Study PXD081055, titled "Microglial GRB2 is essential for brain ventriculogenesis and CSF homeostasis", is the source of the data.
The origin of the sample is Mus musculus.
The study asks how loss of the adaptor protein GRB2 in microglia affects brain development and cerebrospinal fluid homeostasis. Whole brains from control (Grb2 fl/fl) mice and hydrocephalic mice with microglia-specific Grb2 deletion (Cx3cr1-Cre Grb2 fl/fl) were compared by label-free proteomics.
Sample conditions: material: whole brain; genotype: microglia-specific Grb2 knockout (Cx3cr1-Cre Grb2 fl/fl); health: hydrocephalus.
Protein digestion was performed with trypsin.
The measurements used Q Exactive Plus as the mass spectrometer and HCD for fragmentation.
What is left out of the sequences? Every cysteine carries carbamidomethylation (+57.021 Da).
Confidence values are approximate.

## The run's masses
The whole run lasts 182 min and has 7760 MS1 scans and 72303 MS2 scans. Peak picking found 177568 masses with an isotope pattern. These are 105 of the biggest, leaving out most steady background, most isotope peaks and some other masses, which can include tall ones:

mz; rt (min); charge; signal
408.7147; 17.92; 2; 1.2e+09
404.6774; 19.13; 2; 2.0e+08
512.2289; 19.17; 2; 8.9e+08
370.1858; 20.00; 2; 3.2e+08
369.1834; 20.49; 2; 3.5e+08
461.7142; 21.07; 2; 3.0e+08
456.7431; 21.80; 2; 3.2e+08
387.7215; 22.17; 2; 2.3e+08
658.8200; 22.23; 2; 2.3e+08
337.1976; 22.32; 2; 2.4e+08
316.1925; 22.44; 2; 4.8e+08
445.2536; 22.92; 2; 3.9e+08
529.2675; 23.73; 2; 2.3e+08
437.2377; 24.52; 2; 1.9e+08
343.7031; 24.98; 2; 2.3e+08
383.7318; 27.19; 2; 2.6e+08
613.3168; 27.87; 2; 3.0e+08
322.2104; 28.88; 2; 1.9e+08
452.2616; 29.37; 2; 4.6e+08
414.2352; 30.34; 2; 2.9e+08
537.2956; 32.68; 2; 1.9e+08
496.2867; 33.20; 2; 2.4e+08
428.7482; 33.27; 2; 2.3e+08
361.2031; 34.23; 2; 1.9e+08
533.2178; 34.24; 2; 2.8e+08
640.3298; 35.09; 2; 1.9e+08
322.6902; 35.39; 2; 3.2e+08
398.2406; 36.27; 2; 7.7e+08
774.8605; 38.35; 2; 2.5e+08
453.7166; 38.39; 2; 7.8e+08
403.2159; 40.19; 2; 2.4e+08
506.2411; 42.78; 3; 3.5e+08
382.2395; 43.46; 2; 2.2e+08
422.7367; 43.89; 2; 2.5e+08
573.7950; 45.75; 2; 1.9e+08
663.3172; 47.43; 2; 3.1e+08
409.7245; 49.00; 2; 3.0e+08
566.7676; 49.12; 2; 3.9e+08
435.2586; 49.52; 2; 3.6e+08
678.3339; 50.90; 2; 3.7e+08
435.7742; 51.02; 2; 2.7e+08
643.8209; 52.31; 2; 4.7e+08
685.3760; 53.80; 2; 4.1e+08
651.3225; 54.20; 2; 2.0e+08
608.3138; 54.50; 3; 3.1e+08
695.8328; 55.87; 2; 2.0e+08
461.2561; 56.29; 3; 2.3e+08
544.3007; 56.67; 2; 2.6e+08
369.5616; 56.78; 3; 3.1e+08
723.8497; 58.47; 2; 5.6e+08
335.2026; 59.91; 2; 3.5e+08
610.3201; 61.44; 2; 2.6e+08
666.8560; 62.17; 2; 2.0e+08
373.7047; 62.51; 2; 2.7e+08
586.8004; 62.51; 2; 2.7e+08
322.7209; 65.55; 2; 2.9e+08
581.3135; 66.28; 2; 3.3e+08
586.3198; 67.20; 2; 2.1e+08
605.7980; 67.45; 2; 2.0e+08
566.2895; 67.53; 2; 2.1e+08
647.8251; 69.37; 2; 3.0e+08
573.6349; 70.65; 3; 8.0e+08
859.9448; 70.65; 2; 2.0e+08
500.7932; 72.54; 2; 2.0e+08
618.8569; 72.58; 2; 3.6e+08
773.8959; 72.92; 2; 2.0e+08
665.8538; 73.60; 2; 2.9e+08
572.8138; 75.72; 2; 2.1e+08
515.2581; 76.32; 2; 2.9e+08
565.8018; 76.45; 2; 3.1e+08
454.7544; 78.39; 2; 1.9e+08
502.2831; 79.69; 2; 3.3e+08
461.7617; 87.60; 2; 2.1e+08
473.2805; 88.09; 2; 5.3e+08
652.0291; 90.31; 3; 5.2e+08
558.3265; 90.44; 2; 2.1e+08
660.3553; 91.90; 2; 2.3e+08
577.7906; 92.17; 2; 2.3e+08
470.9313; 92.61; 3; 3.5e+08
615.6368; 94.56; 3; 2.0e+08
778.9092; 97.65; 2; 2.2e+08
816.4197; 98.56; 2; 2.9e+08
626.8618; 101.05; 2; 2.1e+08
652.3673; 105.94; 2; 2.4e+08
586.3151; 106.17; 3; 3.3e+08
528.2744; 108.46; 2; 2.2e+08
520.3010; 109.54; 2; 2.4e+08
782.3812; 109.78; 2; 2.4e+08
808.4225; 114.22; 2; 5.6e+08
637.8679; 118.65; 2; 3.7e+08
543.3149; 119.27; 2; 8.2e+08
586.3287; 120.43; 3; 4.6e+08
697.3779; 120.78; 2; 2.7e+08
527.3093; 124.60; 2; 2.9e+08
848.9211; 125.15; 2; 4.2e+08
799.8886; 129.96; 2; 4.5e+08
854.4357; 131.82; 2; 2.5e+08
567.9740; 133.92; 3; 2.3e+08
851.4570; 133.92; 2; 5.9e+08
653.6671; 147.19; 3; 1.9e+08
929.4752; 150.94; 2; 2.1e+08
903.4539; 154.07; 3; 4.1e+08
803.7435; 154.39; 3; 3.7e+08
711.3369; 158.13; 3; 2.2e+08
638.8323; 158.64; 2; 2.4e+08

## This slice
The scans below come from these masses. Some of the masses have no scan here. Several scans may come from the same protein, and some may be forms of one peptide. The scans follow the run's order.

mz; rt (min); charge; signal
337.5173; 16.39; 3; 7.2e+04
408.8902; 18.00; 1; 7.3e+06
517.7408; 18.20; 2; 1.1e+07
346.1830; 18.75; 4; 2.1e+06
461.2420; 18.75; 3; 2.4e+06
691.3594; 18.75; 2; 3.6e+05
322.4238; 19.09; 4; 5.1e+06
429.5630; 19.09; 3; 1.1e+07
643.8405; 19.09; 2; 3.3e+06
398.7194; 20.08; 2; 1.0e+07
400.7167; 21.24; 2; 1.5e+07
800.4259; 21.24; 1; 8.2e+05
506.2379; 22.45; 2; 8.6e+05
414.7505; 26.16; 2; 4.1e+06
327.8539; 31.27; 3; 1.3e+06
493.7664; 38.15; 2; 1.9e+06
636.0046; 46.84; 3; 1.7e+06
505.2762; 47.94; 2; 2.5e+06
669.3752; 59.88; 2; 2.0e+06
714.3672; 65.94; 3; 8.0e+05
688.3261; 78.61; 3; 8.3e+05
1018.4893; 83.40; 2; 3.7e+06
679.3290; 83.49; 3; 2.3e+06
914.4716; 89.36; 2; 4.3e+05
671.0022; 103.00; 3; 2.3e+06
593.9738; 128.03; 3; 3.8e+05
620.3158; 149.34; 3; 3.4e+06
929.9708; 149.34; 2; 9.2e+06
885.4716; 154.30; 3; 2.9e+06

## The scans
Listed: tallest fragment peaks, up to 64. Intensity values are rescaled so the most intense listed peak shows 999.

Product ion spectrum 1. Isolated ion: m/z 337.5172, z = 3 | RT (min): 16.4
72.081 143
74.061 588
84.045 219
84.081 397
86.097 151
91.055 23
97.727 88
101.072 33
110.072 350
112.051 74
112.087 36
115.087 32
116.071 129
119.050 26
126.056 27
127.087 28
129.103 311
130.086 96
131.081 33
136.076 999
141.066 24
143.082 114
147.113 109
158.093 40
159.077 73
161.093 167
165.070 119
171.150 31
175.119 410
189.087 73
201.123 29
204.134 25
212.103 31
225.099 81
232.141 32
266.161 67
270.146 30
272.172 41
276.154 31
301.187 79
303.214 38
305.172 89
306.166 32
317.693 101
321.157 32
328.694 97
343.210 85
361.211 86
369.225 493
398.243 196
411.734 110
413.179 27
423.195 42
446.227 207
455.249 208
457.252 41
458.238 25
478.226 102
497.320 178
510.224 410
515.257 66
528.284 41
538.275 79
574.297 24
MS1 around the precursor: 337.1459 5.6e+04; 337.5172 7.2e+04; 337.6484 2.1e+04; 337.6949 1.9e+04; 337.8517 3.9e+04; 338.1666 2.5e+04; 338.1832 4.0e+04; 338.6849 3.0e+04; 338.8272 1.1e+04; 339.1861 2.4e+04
Candidate: TSTSHKPPR (firm)
Marked peaks: a1 (74.06); imm. K-NH3 (84.08); imm. H (110.07); imm. R-NH3 (112.09); y1-NH3 (158.09); a2 (161.09); y1 (175.12); b2 (189.09); y2 (272.17); y5^2+ (317.69); y6^2+ (361.21); y3 (369.23); y7^2+ (411.73); internal STSH (413.18); y8^2+ (455.25); y4 (497.32)

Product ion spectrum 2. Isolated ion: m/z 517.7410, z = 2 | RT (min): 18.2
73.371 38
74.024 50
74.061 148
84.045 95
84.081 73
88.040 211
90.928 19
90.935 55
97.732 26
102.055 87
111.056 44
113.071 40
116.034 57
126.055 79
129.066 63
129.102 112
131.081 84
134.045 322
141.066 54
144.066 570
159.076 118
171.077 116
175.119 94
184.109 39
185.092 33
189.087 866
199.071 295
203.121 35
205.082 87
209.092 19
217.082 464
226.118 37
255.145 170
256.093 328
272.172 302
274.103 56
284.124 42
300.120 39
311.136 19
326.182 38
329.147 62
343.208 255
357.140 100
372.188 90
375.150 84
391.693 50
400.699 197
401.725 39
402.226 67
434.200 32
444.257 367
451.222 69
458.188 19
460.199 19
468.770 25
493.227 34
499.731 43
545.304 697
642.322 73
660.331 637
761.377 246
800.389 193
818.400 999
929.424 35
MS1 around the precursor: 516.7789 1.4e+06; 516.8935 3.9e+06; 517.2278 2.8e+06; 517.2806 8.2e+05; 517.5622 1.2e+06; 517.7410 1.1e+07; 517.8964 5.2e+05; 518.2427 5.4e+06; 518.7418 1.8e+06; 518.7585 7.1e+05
Candidate: DTGTDTTAPR (firm)
Marked peaks: imm. T (74.06); a1 (88.04); internal TG-CO (131.08); internal TG-H2O (141.07); internal TG (159.08); y1 (175.12); a2 (189.09); b2-H2O (199.07); b2 (217.08); y2-NH3 (255.15); b3-H2O (256.09); y2 (272.17); b3 (274.10); y3-NH3 (326.18); y3 (343.21); b4-H2O (357.14); y7-H2O^2+ (372.19); b4 (375.15); y8-H2O^2+ (400.70); y4 (444.26); y9-H2O^2+ (451.22); y5 (545.30); y6-H2O (642.32); y6 (660.33); y7 (761.38); y8-H2O (800.39); y8 (818.40)

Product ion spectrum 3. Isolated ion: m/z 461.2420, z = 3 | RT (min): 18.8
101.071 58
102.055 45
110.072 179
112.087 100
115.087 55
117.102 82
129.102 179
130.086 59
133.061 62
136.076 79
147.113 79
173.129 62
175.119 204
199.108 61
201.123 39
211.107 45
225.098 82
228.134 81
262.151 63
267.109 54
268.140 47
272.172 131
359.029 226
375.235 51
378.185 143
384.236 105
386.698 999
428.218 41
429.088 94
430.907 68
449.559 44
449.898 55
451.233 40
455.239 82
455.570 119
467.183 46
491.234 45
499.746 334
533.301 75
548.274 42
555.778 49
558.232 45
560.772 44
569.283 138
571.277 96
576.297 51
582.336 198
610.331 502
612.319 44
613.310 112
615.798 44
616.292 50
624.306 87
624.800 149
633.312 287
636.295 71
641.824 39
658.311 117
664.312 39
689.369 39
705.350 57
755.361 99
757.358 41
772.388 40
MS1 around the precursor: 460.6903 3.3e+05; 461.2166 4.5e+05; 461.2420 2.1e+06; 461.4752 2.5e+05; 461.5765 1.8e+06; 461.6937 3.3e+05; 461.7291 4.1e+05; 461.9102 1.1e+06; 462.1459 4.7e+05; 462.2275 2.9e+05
Candidate: VQRPEPSCRPR (firm)
Marked peaks: imm. Q (101.07); imm. E (102.06); imm. R-NH3 (112.09); y1 (175.12); b2-NH3 (211.11); b2 (228.13); y2 (272.17); y6-NH3^2+ (378.19); b3 (384.24); y6^2+ (386.70); y10^3+ (428.22); precursor-H2O^3+ (455.24); precursor-NH3^3+ (455.57); y8-NH3^2+ (491.23); y8^2+ (499.75); b9^2+ (555.78); y9-NH3^2+ (569.28); y4-NH3 (571.28); a5 (582.34); b5 (610.33); y10-NH3^2+ (633.31); y10^2+ (641.82); y5-NH3 (658.31); b6-H2O (689.37); y6-NH3 (755.36); y6 (772.39)

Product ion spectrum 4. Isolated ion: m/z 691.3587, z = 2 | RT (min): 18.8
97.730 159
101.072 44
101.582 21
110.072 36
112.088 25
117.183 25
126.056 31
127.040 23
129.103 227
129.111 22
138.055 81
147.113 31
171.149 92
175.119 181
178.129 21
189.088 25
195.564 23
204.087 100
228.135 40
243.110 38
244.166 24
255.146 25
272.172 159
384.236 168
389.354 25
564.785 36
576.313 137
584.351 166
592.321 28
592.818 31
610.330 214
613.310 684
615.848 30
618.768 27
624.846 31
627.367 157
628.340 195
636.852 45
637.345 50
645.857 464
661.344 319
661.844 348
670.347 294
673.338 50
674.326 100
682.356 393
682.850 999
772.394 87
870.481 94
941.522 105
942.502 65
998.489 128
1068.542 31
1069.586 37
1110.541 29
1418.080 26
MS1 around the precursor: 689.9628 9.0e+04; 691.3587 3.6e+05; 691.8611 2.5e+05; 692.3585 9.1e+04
Same neutral mass as scan 3, at another charge and at about the same time. The peaks in common include that scan's b2, b3, b5, y1, y2 and y6.
Candidate: VQRPEPSCRPR (firm)
Marked peaks: imm. Q (101.07); imm. R-NH3 (112.09); y1 (175.12); b2 (228.14); y2-NH3 (255.15); y2 (272.17); b3 (384.24); b5-H2O (592.32); b5 (610.33); precursor-H2O^2+ (682.36); precursor-NH3^2+ (682.85); y6 (772.39); y8 (998.49); b9 (1110.54)

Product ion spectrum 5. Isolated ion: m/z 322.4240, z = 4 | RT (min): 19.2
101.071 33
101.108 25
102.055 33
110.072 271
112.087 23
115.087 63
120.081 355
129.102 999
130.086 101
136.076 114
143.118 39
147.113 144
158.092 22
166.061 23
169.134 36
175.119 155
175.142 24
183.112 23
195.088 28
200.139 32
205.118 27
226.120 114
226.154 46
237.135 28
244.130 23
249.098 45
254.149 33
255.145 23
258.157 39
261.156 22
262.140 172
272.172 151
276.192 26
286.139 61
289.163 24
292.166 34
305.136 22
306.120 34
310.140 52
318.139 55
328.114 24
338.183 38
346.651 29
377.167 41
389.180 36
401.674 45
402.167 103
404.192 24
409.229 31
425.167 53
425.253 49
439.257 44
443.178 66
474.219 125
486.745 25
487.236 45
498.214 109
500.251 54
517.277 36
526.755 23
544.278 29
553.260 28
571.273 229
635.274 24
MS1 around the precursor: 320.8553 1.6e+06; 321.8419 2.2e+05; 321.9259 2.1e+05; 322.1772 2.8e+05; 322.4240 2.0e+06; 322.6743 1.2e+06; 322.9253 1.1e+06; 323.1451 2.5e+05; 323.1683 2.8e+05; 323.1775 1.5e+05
Candidate: AKPQYKPPDDK (firm)
Marked peaks: imm. Q (101.07); imm. K (101.11); y1-H2O (129.10); y1-NH3 (130.09); imm. Y (136.08); y1 (147.11); b2-NH3 (183.11); b2 (200.14); y2-H2O (244.13); y2 (262.14); y5^2+ (286.14); internal PPD (310.14); internal PDD (328.11); y3 (377.17); internal PQY (389.18); internal PPDD (425.17); b4 (425.25); y4 (474.22); y8-H2O^2+ (486.75); y8-NH3^2+ (487.24); internal KPQY (517.28); y9^2+ (544.28); y5-H2O (553.26); y5 (571.27)

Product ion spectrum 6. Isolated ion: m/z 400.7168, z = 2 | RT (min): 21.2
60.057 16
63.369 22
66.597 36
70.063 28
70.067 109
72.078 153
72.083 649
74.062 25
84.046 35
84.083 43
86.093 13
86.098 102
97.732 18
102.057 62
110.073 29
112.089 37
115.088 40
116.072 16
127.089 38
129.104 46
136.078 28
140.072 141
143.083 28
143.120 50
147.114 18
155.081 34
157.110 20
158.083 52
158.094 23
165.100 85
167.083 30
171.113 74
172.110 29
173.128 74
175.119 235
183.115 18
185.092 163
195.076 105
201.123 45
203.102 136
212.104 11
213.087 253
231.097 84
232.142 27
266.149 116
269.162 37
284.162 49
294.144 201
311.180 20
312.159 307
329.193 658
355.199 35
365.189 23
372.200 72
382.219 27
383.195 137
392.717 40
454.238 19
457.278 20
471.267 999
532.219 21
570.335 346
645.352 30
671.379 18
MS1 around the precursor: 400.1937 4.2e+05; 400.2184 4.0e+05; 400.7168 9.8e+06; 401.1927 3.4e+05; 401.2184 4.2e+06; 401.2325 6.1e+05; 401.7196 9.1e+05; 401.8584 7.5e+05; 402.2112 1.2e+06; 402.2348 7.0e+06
Candidate: ETVAAPGR (firm)
Marked peaks: imm. P (70.07); imm. V (72.08); a1 (102.06); internal PG (155.08); y1-NH3 (158.09); internal VA (171.11); internal TV-CO (173.13); y1 (175.12); internal TV-H2O (183.12); internal TV (201.12); a2 (203.10); b2-H2O (213.09); b2 (231.10); y2 (232.14); y3-H2O (311.18); b3-H2O (312.16); y3 (329.19); y4-H2O (382.22); b4-H2O (383.20); y5 (471.27); y6 (570.34); y7 (671.38)

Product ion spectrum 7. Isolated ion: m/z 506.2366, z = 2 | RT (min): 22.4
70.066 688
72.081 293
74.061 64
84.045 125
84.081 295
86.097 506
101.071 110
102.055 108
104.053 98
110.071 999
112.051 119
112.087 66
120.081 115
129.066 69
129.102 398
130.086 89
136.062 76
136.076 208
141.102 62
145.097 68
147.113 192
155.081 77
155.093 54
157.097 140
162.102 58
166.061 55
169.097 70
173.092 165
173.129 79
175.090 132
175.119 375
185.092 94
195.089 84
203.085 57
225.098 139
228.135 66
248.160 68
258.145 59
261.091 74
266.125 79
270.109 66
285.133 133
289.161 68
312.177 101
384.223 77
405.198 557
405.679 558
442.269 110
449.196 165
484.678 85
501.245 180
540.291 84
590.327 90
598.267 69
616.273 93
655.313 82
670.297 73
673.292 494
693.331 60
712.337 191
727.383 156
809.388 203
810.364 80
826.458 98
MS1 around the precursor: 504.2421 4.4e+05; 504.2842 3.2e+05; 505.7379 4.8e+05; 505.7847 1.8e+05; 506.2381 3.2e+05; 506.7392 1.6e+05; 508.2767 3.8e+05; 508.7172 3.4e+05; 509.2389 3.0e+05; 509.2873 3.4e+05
Candidate: MAPGDVEHR (firm)
Marked peaks: imm. P (70.07); imm. V (72.08); imm. E-H2O (84.05); imm. E (102.06); imm. M (104.05); imm. H (110.07); imm. R-NH3 (112.09); a2 (175.09); y1 (175.12); b2 (203.09); internal PGD (270.11); y2 (312.18); y7^2+ (405.20); y4 (540.29); y5 (655.31); y6 (712.34); y7 (809.39)

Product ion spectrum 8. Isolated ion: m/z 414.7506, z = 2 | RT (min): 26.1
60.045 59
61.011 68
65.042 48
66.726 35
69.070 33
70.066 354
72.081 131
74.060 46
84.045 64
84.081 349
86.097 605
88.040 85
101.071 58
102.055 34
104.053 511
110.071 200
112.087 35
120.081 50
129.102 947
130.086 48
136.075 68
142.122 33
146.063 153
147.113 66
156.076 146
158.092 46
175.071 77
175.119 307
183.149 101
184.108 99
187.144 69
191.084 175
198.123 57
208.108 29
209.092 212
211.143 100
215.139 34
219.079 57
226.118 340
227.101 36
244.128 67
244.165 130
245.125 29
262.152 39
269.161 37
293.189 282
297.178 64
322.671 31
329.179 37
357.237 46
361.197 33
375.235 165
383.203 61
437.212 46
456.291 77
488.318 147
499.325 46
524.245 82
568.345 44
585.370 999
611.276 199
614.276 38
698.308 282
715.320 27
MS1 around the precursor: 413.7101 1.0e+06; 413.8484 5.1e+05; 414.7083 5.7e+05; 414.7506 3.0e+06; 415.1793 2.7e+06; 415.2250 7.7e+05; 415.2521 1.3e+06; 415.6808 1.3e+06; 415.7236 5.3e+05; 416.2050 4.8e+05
Candidate: DKPLISR (firm)
Marked peaks: imm. S (60.05); imm. P (70.07); imm. K-NH3 (84.08); imm. L/I (86.10); a1 (88.04); imm. R-NH3 (112.09); y1-NH3 (158.09); y1 (175.12); internal PL-CO (183.15); internal PL (211.14); b2-H2O (226.12); b2-NH3 (227.10); b2 (244.13); y2-NH3 (245.13); y2 (262.15); y5^2+ (293.19); y6^2+ (357.24); y3 (375.24); y4 (488.32); y5-NH3 (568.35); y5 (585.37)

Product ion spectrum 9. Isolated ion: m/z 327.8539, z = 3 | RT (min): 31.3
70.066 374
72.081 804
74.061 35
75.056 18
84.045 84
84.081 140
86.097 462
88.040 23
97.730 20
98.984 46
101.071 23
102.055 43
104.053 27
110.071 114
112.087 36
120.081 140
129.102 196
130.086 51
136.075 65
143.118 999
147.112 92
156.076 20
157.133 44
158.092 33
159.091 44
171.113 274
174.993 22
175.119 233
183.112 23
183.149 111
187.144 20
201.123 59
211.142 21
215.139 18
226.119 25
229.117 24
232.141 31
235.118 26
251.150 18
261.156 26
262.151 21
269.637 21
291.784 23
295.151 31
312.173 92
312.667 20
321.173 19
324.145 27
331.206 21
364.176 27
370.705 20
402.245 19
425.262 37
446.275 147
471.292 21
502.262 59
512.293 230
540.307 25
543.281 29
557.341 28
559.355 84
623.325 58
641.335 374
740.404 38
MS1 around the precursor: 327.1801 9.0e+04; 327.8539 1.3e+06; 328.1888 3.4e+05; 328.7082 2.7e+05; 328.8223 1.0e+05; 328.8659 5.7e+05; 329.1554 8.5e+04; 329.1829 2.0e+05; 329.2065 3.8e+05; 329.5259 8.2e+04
Candidate: AVAVESIHR (firm)
Marked peaks: imm. V (72.08); imm. E-H2O (84.05); imm. L/I (86.10); imm. E (102.06); imm. H (110.07); imm. R-NH3 (112.09); a2 (143.12); y1-NH3 (158.09); b2 (171.11); y1 (175.12); internal SI-H2O (183.11); internal SI (201.12); internal VE (229.12); internal IH (251.15); y2-NH3 (295.15); y2 (312.17); y5^2+ (321.17); y6^2+ (370.71); y3 (425.26); y4 (512.29); y5-H2O (623.33); y5 (641.34); y6 (740.40)

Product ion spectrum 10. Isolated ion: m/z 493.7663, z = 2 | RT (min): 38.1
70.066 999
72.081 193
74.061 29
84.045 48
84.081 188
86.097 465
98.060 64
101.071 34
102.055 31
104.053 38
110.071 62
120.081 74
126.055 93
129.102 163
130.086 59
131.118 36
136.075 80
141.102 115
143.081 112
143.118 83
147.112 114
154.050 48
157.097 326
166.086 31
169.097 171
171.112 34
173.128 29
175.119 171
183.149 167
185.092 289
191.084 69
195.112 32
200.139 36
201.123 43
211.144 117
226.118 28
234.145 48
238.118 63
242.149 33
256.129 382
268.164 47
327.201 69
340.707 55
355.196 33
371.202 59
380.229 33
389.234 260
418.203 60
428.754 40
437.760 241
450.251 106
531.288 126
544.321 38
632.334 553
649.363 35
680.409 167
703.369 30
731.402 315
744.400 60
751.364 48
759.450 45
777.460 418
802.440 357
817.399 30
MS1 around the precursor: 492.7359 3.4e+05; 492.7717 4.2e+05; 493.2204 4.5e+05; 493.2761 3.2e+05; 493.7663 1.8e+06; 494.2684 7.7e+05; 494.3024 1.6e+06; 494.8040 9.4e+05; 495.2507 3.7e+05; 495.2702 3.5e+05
Candidate: SPAVTLNER (firm)
Marked peaks: imm. P (70.07); imm. V (72.08); imm. T (74.06); imm. E-H2O (84.05); imm. L/I (86.10); imm. E (102.06); internal PA-CO (141.10); internal AV-CO (143.12); a2 (157.10); internal PA (169.10); internal AV (171.11); internal VT-CO (173.13); y1 (175.12); b2 (185.09); internal VT (201.12); b3-H2O (238.12); b3 (256.13); internal PAV (268.16); a4 (327.20); b4 (355.20); y3 (418.20); y8^2+ (450.25); y4 (531.29); y5 (632.33); y6 (731.40); y7 (802.44)

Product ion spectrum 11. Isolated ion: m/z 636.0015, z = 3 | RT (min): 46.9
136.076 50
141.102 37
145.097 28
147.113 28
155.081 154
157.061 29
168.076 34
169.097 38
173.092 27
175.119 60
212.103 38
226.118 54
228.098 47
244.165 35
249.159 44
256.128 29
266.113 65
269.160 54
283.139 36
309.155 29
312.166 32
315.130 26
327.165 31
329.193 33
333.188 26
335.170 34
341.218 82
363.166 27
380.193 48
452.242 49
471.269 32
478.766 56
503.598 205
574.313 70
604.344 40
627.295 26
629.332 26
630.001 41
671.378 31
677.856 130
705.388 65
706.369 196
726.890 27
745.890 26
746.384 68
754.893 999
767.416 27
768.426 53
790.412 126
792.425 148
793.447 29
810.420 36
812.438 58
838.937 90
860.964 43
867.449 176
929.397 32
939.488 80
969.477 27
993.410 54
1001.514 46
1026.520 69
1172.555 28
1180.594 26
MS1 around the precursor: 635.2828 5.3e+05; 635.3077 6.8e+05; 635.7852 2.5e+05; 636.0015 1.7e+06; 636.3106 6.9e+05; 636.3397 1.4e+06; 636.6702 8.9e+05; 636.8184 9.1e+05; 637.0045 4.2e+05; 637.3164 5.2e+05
Against scan 6, this peptide measures about 1105.56 Da heavier. The peaks in common include that scan's y1, y3, y5 and y7.
Candidate: ATGPAPGPSVDRETVAAPGR (good)
Marked peaks: internal PA-CO (141.10); a2 (145.10); b2-H2O (155.08); internal PA (169.10); b2 (173.09); y1 (175.12); b3-H2O (212.10); internal GPA (226.12); internal TGP (256.13); b4-H2O (309.16); y3-NH3 (312.17); b4 (327.17); y3 (329.19); b5-H2O (380.19); y5 (471.27); y9^2+ (478.77); y12^2+ (629.33); y7 (671.38); y13^2+ (677.86); y14^2+ (706.37); y15-H2O^2+ (745.89); y15-NH3^2+ (746.38); y15^2+ (754.89); y16^2+ (790.41); y17^2+ (838.94); y18^2+ (867.45)

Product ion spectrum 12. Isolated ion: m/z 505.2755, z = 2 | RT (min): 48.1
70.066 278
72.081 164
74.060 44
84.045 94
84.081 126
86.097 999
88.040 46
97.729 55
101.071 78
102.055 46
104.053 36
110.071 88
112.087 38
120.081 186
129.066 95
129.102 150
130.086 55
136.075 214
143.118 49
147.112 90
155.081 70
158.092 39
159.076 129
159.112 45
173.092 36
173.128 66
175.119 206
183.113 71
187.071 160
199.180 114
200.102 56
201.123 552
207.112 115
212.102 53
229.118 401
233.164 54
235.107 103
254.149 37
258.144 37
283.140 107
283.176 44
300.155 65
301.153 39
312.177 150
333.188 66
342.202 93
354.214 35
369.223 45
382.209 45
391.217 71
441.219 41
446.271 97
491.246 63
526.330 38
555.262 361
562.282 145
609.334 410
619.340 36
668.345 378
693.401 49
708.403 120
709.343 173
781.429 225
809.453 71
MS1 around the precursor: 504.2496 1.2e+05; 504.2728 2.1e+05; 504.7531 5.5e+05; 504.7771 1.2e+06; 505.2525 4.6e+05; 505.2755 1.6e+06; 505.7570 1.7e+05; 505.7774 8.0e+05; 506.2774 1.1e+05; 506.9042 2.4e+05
Candidate: DLLINEHR (fair) or VEILNEHR (speculative)
More than one peptide fits the precursor and some of the fragments.
Marked peaks (top candidate): imm. E-H2O (84.05); imm. L/I (86.10); a1 (88.04); imm. E (102.06); imm. H (110.07); imm. R-NH3 (112.09); y1-NH3 (158.09); y1 (175.12); a2 (201.12); b2 (229.12); y2 (312.18); b3 (342.20); y6-H2O^2+ (382.21); y6^2+ (391.22); y3 (441.22); y4 (555.26); y5 (668.35); y6 (781.43)

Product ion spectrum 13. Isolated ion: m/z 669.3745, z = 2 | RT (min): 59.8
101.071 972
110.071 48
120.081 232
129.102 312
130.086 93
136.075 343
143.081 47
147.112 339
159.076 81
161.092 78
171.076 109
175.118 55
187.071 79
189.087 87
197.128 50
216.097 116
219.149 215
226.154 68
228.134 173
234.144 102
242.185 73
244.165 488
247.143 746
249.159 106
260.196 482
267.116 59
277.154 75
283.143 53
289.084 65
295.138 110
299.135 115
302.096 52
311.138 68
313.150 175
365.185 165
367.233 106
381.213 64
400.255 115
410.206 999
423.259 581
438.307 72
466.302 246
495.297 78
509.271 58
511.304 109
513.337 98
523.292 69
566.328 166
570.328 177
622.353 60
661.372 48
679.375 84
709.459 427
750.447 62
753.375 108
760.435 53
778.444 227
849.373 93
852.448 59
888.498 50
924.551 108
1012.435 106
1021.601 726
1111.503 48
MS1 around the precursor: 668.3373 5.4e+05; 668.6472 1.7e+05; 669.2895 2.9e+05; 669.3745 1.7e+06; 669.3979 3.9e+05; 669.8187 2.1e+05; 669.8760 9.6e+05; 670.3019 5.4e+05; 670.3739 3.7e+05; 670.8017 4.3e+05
Candidate: TSQPSQPVLGVPK (firm)
Marked peaks: imm. Q (101.07); y1-H2O (129.10); y1-NH3 (130.09); y1 (147.11); a2 (161.09); b2-H2O (171.08); b2 (189.09); y2-H2O (226.15); y2 (244.17); internal SQP-H2O (295.14); b3-H2O (299.14); internal SQP (313.15); internal PVLG (367.23); y4 (400.26); internal PVLGV (466.30); internal PSQPV (509.27); y10^2+ (511.30); y5 (513.34); y11-H2O^2+ (566.33); internal PSQPVL (622.35); y7 (709.46); y9 (924.55); y10 (1021.60)

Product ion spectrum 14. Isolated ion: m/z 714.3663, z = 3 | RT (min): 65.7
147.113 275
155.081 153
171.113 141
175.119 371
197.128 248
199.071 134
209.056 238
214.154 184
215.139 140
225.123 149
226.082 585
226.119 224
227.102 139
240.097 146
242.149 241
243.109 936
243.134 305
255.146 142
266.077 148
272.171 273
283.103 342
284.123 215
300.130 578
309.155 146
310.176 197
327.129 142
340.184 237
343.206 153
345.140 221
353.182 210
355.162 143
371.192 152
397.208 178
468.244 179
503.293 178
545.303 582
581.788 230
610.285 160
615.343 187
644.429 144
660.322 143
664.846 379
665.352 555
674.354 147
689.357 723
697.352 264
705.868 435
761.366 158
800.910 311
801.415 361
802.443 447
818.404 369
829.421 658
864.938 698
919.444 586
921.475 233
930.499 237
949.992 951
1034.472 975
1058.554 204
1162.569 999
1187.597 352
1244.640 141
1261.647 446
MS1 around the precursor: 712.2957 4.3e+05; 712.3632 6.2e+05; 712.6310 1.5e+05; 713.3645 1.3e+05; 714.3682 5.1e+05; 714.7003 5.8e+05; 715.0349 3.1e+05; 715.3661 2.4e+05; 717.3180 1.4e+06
Relative to scan 2, this peptide measures about 1106.61 Da heavier. Recurring here: that scan's y1, y2, y3, y5, y6, y7 and y8.
Candidate: NQGLAGPELVKDTGTDTTAPR (firm)
Marked peaks: internal GP (155.08); internal GL (171.11); y1 (175.12); internal EL-CO (215.14); internal EL-H2O (225.12); b2-NH3 (226.08); internal AGP (226.12); internal PE (227.10); internal GLA (242.15); b2 (243.11); internal EL (243.13); y2-NH3 (255.15); y2 (272.17); b3-NH3 (283.10); internal GPE (284.12); b3 (300.13); internal PEL (340.18); y3 (343.21); internal AGPE (355.16); internal TTAP (371.19); internal GPEL (397.21); y5 (545.30); y11^2+ (581.79); y6 (660.32); y7 (761.37); y15^2+ (800.91); y15^2+ 13C (801.42); y8 (818.40); y16^2+ (829.42); y17^2+ (864.94); y9 (919.44); y18^2+ (921.48); y19^2+ (949.99); y10 (1034.47); y11 (1162.57); y12 (1261.65)

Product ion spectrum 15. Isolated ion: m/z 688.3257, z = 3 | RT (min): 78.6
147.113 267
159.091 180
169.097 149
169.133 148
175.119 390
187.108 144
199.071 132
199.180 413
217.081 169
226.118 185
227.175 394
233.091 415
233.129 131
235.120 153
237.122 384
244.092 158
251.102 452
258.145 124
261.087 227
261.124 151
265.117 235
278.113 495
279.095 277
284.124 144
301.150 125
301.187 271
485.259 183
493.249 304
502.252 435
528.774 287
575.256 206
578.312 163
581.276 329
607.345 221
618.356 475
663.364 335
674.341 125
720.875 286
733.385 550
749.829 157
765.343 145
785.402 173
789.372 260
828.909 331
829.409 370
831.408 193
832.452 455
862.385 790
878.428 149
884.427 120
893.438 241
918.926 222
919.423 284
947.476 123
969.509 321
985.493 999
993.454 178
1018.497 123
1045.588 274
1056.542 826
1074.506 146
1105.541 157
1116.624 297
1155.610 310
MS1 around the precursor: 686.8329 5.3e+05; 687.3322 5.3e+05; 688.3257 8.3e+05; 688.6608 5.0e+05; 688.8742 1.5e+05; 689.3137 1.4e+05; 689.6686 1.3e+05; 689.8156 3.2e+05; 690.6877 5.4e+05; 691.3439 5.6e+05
Candidate: YNESEDGLVSHVDGSVISR (firm)
Marked peaks: y1 (175.12); b2-NH3 (261.09); b2 (278.11); y9^2+ (485.26); y10^2+ (528.77); y11^2+ (578.31); y6 (618.36); y13^2+ (663.36); y14^2+ (720.88); y7 (733.39); y15^2+ (785.40); y16^2+ (828.91); y16^2+ 13C (829.41); y8 (832.45); y17-H2O^2+ (884.43); y17^2+ (893.44); y9 (969.51); y10 (1056.54); y11 (1155.61)

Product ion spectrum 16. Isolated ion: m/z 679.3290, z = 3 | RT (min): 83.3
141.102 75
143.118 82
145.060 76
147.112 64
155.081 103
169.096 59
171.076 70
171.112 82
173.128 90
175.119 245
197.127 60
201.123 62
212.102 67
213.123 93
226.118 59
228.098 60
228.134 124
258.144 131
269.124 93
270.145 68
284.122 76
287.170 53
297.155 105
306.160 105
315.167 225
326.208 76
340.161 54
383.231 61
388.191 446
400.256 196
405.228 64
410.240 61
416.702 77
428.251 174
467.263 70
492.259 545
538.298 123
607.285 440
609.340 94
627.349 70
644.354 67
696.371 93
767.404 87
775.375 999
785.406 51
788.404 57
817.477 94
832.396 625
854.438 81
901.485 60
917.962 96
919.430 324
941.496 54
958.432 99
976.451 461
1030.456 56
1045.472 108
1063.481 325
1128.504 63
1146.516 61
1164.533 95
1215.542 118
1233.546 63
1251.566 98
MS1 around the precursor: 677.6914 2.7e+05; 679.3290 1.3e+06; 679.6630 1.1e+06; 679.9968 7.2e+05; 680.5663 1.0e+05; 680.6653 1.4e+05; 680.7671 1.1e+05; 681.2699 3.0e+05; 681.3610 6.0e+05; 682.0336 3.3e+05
Candidate: SGLGLGAASASTSGSGPADSVMR (firm)
Marked peaks: internal PA-CO (141.10); internal GL-CO (143.12); b2 (145.06); internal GP (155.08); internal PA (169.10); internal GL (171.11); y1 (175.12); internal GPA (226.12); internal GLG (228.13); b3 (258.14); internal PAD (284.12); a4 (287.17); b4-H2O (297.16); y2 (306.16); b4 (315.17); y7^2+ (388.19); a5 (400.26); y3 (405.23); b5-H2O (410.24); y8^2+ (416.70); b5 (428.25); b6-H2O (467.26); y4 (492.26); b7-H2O (538.30); y5 (607.29); b8-H2O (609.34); b8 (627.35); b9-H2O (696.37); b10-H2O (767.40); y7 (775.38); y8 (832.40); b11-H2O (854.44); y9 (919.43); y10-H2O (958.43); y10 (976.45); y11-H2O (1045.47); y11 (1063.48); y12-H2O (1146.52); y12 (1164.53); y13-H2O (1233.55); y13 (1251.57)

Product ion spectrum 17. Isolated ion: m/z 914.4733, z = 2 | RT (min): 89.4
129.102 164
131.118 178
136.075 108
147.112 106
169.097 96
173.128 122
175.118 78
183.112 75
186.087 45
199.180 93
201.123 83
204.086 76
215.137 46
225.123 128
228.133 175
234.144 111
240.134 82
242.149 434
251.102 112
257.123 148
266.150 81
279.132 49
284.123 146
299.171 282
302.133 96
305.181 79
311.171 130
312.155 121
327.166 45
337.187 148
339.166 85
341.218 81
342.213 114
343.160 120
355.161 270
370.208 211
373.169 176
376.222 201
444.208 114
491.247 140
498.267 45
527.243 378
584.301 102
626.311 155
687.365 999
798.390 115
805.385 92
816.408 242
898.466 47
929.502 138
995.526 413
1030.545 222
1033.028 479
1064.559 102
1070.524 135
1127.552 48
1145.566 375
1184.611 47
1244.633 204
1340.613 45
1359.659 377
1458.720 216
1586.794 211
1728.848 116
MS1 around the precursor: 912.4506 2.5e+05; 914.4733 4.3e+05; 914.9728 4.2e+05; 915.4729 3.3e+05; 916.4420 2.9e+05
Candidate: LQGAVDVDTLEPVDAASK (firm)
Marked peaks: y1-H2O (129.10); y1 (147.11); internal QG (186.09); internal TL (215.14); b2-NH3 (225.12); internal GAV (228.13); y2 (234.14); b2 (242.15); internal QGA (257.12); b3 (299.17); y3 (305.18); internal PVD (312.16); a4 (342.21); internal GAVD (343.16); b4 (370.21); y4 (376.22); y5 (491.25); b6 (584.30); y7 (687.37); b8 (798.39); y8 (816.41); y9 (929.50); y10 (1030.55); y11-H2O (1127.55); y11 (1145.57); y12 (1244.63); y13 (1359.66); y14 (1458.72); y16 (1586.79)

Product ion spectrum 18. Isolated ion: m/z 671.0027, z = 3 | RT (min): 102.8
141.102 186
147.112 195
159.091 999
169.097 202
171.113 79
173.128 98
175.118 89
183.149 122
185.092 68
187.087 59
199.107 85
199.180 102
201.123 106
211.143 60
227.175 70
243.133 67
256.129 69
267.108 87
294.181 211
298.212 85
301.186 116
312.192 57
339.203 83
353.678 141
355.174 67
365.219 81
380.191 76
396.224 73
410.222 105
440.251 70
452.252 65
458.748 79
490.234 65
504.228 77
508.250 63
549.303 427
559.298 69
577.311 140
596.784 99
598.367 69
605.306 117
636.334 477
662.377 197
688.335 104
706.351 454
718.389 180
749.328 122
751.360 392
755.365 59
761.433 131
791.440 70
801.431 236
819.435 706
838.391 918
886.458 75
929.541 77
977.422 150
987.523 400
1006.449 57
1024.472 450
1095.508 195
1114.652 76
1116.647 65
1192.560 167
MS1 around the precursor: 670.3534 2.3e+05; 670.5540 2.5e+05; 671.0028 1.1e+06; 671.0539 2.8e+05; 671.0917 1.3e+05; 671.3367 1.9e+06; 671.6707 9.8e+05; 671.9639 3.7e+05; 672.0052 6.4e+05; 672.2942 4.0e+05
Candidate: TPLQHELPAWSDSPSAFK (firm)
Marked peaks: internal PA-CO (141.10); y1 (147.11); imm. W (159.09); internal PA (169.10); a2 (171.11); internal PL-CO (183.15); internal SP (185.09); b2 (199.11); internal PL (211.14); internal EL (243.13); internal PSA (256.13); internal HE (267.11); y2 (294.18); b3 (312.19); internal PLQ (339.20); b6^2+ (353.68); internal PAW (355.17); y3 (365.22); internal HEL (380.19); b7^2+ (410.22); b4 (440.25); y4 (452.25); b8^2+ (458.75); y9-NH3^2+ (504.23); internal LQHE (508.25); y5 (549.30); b5-H2O (559.30); b5 (577.31); y11^2+ (596.78); internal PLQHE (605.31); y6 (636.33); b12^2+ (688.34); b6 (706.35); internal PLQHEL (718.39); y7 (751.36); a7 (791.44); b7-H2O (801.43); b7 (819.44); y8 (838.39); b9 (987.52); y9 (1024.47); y10 (1095.51); y11 (1192.56)

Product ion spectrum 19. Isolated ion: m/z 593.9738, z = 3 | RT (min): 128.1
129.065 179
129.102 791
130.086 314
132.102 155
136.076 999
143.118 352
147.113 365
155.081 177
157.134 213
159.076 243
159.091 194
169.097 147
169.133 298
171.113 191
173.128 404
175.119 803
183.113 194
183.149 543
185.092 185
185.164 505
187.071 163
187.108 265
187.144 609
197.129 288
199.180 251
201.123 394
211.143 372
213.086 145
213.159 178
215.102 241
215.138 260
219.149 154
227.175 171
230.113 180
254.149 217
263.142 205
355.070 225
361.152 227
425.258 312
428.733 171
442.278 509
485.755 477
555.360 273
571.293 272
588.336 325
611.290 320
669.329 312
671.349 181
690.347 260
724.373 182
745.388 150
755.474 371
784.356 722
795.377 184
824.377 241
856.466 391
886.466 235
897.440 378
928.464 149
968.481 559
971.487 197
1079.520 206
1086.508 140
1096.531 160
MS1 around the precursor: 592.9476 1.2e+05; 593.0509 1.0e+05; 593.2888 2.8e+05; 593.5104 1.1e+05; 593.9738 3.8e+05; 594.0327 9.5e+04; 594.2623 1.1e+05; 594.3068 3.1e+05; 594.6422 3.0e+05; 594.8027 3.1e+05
Candidate: PLLSCIQALDEDLHR (firm)
Marked peaks: y1 (175.12); a2 (183.15); b2 (211.14); internal LSC (361.15); y3 (425.26); b5 (571.29); y5 (669.33); y6 (784.36); y7 (897.44); y8 (968.48); y9-NH3 (1079.52); y9 (1096.53)

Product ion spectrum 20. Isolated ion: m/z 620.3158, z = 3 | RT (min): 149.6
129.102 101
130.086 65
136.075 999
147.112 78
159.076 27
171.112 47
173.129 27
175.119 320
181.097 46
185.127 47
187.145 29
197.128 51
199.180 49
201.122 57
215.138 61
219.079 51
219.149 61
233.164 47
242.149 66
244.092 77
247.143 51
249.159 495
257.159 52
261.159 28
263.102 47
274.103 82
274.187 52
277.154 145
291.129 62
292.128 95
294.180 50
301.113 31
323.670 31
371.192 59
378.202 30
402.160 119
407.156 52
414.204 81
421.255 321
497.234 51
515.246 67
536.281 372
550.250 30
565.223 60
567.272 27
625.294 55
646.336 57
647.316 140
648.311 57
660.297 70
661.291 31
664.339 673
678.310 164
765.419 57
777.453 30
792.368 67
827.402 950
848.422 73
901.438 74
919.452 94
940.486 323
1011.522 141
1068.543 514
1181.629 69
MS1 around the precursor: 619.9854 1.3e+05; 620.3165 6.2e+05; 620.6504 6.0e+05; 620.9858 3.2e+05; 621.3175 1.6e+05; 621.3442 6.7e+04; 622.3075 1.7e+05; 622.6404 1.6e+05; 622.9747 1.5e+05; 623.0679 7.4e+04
Candidate: YITGDQLGALYQDFVR (firm)
Marked peaks: imm. Y (136.08); internal TG (159.08); internal LG (171.11); y1 (175.12); internal AL (185.13); internal IT-CO (187.15); internal IT-H2O (197.13); internal IT (215.14); internal FV-CO (219.15); internal QL (242.15); internal DQ (244.09); internal FV (247.14); a2 (249.16); y2-NH3 (257.16); internal DF (263.10); internal TGD (274.10); y2 (274.19); b2 (277.15); internal YQ (292.13); internal GDQ (301.11); y5-H2O^2+ (323.67); b3 (378.20); internal TGDQ (402.16); internal YQD (407.16); y6^2+ (414.20); y3 (421.26); y4 (536.28); b5 (550.25); y5-H2O (646.34); y5-NH3 (647.32); b6-H2O (660.30); y5 (664.34); b6 (678.31); y6 (827.40); b9-H2O (901.44); b9 (919.45); y7 (940.49); y8 (1011.52); y9 (1068.54); y10 (1181.63)

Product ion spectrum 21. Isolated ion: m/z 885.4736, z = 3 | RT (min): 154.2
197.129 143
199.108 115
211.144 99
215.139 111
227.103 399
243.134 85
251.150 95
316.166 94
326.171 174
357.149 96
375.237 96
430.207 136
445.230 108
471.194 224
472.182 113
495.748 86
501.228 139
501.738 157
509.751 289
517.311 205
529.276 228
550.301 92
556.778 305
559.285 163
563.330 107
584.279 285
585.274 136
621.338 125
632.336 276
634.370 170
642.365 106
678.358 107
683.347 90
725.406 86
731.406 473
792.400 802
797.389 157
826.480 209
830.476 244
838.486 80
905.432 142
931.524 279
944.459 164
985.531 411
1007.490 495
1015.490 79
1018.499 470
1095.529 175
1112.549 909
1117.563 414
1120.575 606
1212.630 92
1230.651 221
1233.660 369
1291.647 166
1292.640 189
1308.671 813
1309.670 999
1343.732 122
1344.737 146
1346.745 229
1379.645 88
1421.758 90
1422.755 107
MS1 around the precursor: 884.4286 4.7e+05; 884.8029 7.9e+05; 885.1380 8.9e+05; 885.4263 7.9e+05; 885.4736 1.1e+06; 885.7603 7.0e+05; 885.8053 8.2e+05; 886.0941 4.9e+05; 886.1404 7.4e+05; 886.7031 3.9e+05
Candidate: HIAQLAGNSDLILPVPAFNVINGGSH (firm)
Marked peaks: b2 (251.15); internal PAF (316.17); y4 (357.15); internal PAFN (430.21); y5 (471.19); internal PAFNV (529.28); y11^2+ (556.78); b5 (563.33); y6 (584.28); b6 (634.37); internal PAFNVI (642.37); y7 (683.35); y8 (797.39); y9 (944.46); b10 (1007.49); y10 (1015.49); y11-NH3 (1095.53); y11 (1112.55); b11 (1120.58); b12 (1233.66); y13-NH3 (1291.65); y13-NH3 13C (1292.64); y13 (1308.67); y13 13C (1309.67); b13 (1346.75); y14 (1421.76); y14 13C (1422.76)

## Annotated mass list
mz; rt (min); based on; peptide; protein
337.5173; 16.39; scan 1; TSTSHKPPR; Map6
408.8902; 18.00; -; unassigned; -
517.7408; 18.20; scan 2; DTGTDTTAPR; Map6
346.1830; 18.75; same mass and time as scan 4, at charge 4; VQRPEPSCRPR; Map6
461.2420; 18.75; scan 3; VQRPEPSCRPR; Map6
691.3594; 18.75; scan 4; VQRPEPSCRPR; Map6
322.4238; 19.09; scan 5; AKPQYKPPDDK; Map6
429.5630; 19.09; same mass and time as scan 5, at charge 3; AKPQYKPPDDK; Map6
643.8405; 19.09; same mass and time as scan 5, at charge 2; AKPQYKPPDDK; Map6
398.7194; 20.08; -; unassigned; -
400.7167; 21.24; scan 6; ETVAAPGR; Map6
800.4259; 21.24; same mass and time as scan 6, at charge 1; ETVAAPGR; Map6
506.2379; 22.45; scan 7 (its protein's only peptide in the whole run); MAPGDVEHR; Slc20a1 (rests on one peptide)
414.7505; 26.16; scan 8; DKPLISR; Atp2b3
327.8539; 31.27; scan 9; AVAVESIHR; Mon2
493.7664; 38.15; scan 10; SPAVTLNER; Bclaf1
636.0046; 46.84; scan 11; ATGPAPGPSVDRETVAAPGR; Map6
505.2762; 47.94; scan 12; DLLINEHR (uncertain); Nt5dc3, if the peptide is right
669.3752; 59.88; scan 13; TSQPSQPVLGVPK; Map6
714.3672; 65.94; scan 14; NQGLAGPELVKDTGTDTTAPR; Map6
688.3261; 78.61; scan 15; YNESEDGLVSHVDGSVISR; Nectin3
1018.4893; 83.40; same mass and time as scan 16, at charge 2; SGLGLGAASASTSGSGPADSVMR; Map6
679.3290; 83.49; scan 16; SGLGLGAASASTSGSGPADSVMR; Map6
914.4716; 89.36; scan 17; LQGAVDVDTLEPVDAASK; Baiap3
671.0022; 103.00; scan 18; TPLQHELPAWSDSPSAFK; Nt5dc3
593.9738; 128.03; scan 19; PLLSCIQALDEDLHR; Baiap3
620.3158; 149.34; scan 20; YITGDQLGALYQDFVR; Eno2
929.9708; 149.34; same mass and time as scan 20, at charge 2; YITGDQLGALYQDFVR; Eno2
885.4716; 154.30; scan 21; HIAQLAGNSDLILPVPAFNVINGGSH; Eno2

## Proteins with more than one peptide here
- Scans 1, 2, 3, 4, 5, 6, 11, 13, 14 and 16: 9 peptides of Microtubule-associated protein 6 (Map6, Q7TSJ2). These scans cover residues 78-120, 128-138, 181-193, 448-458, 516-524 and 762-782 of its 906 residues.
- Scans 17 and 19: 2 peptides of BAI1-associated protein 3 (Baiap3, Q80TT2). These scans cover residues 678-695 and 803-817 of its 1150 residues.
- Scans 20 and 21: 2 peptides of Gamma-enolase (Eno2, P17183). These scans cover residues 133-158 and 270-285 of its 434 residues.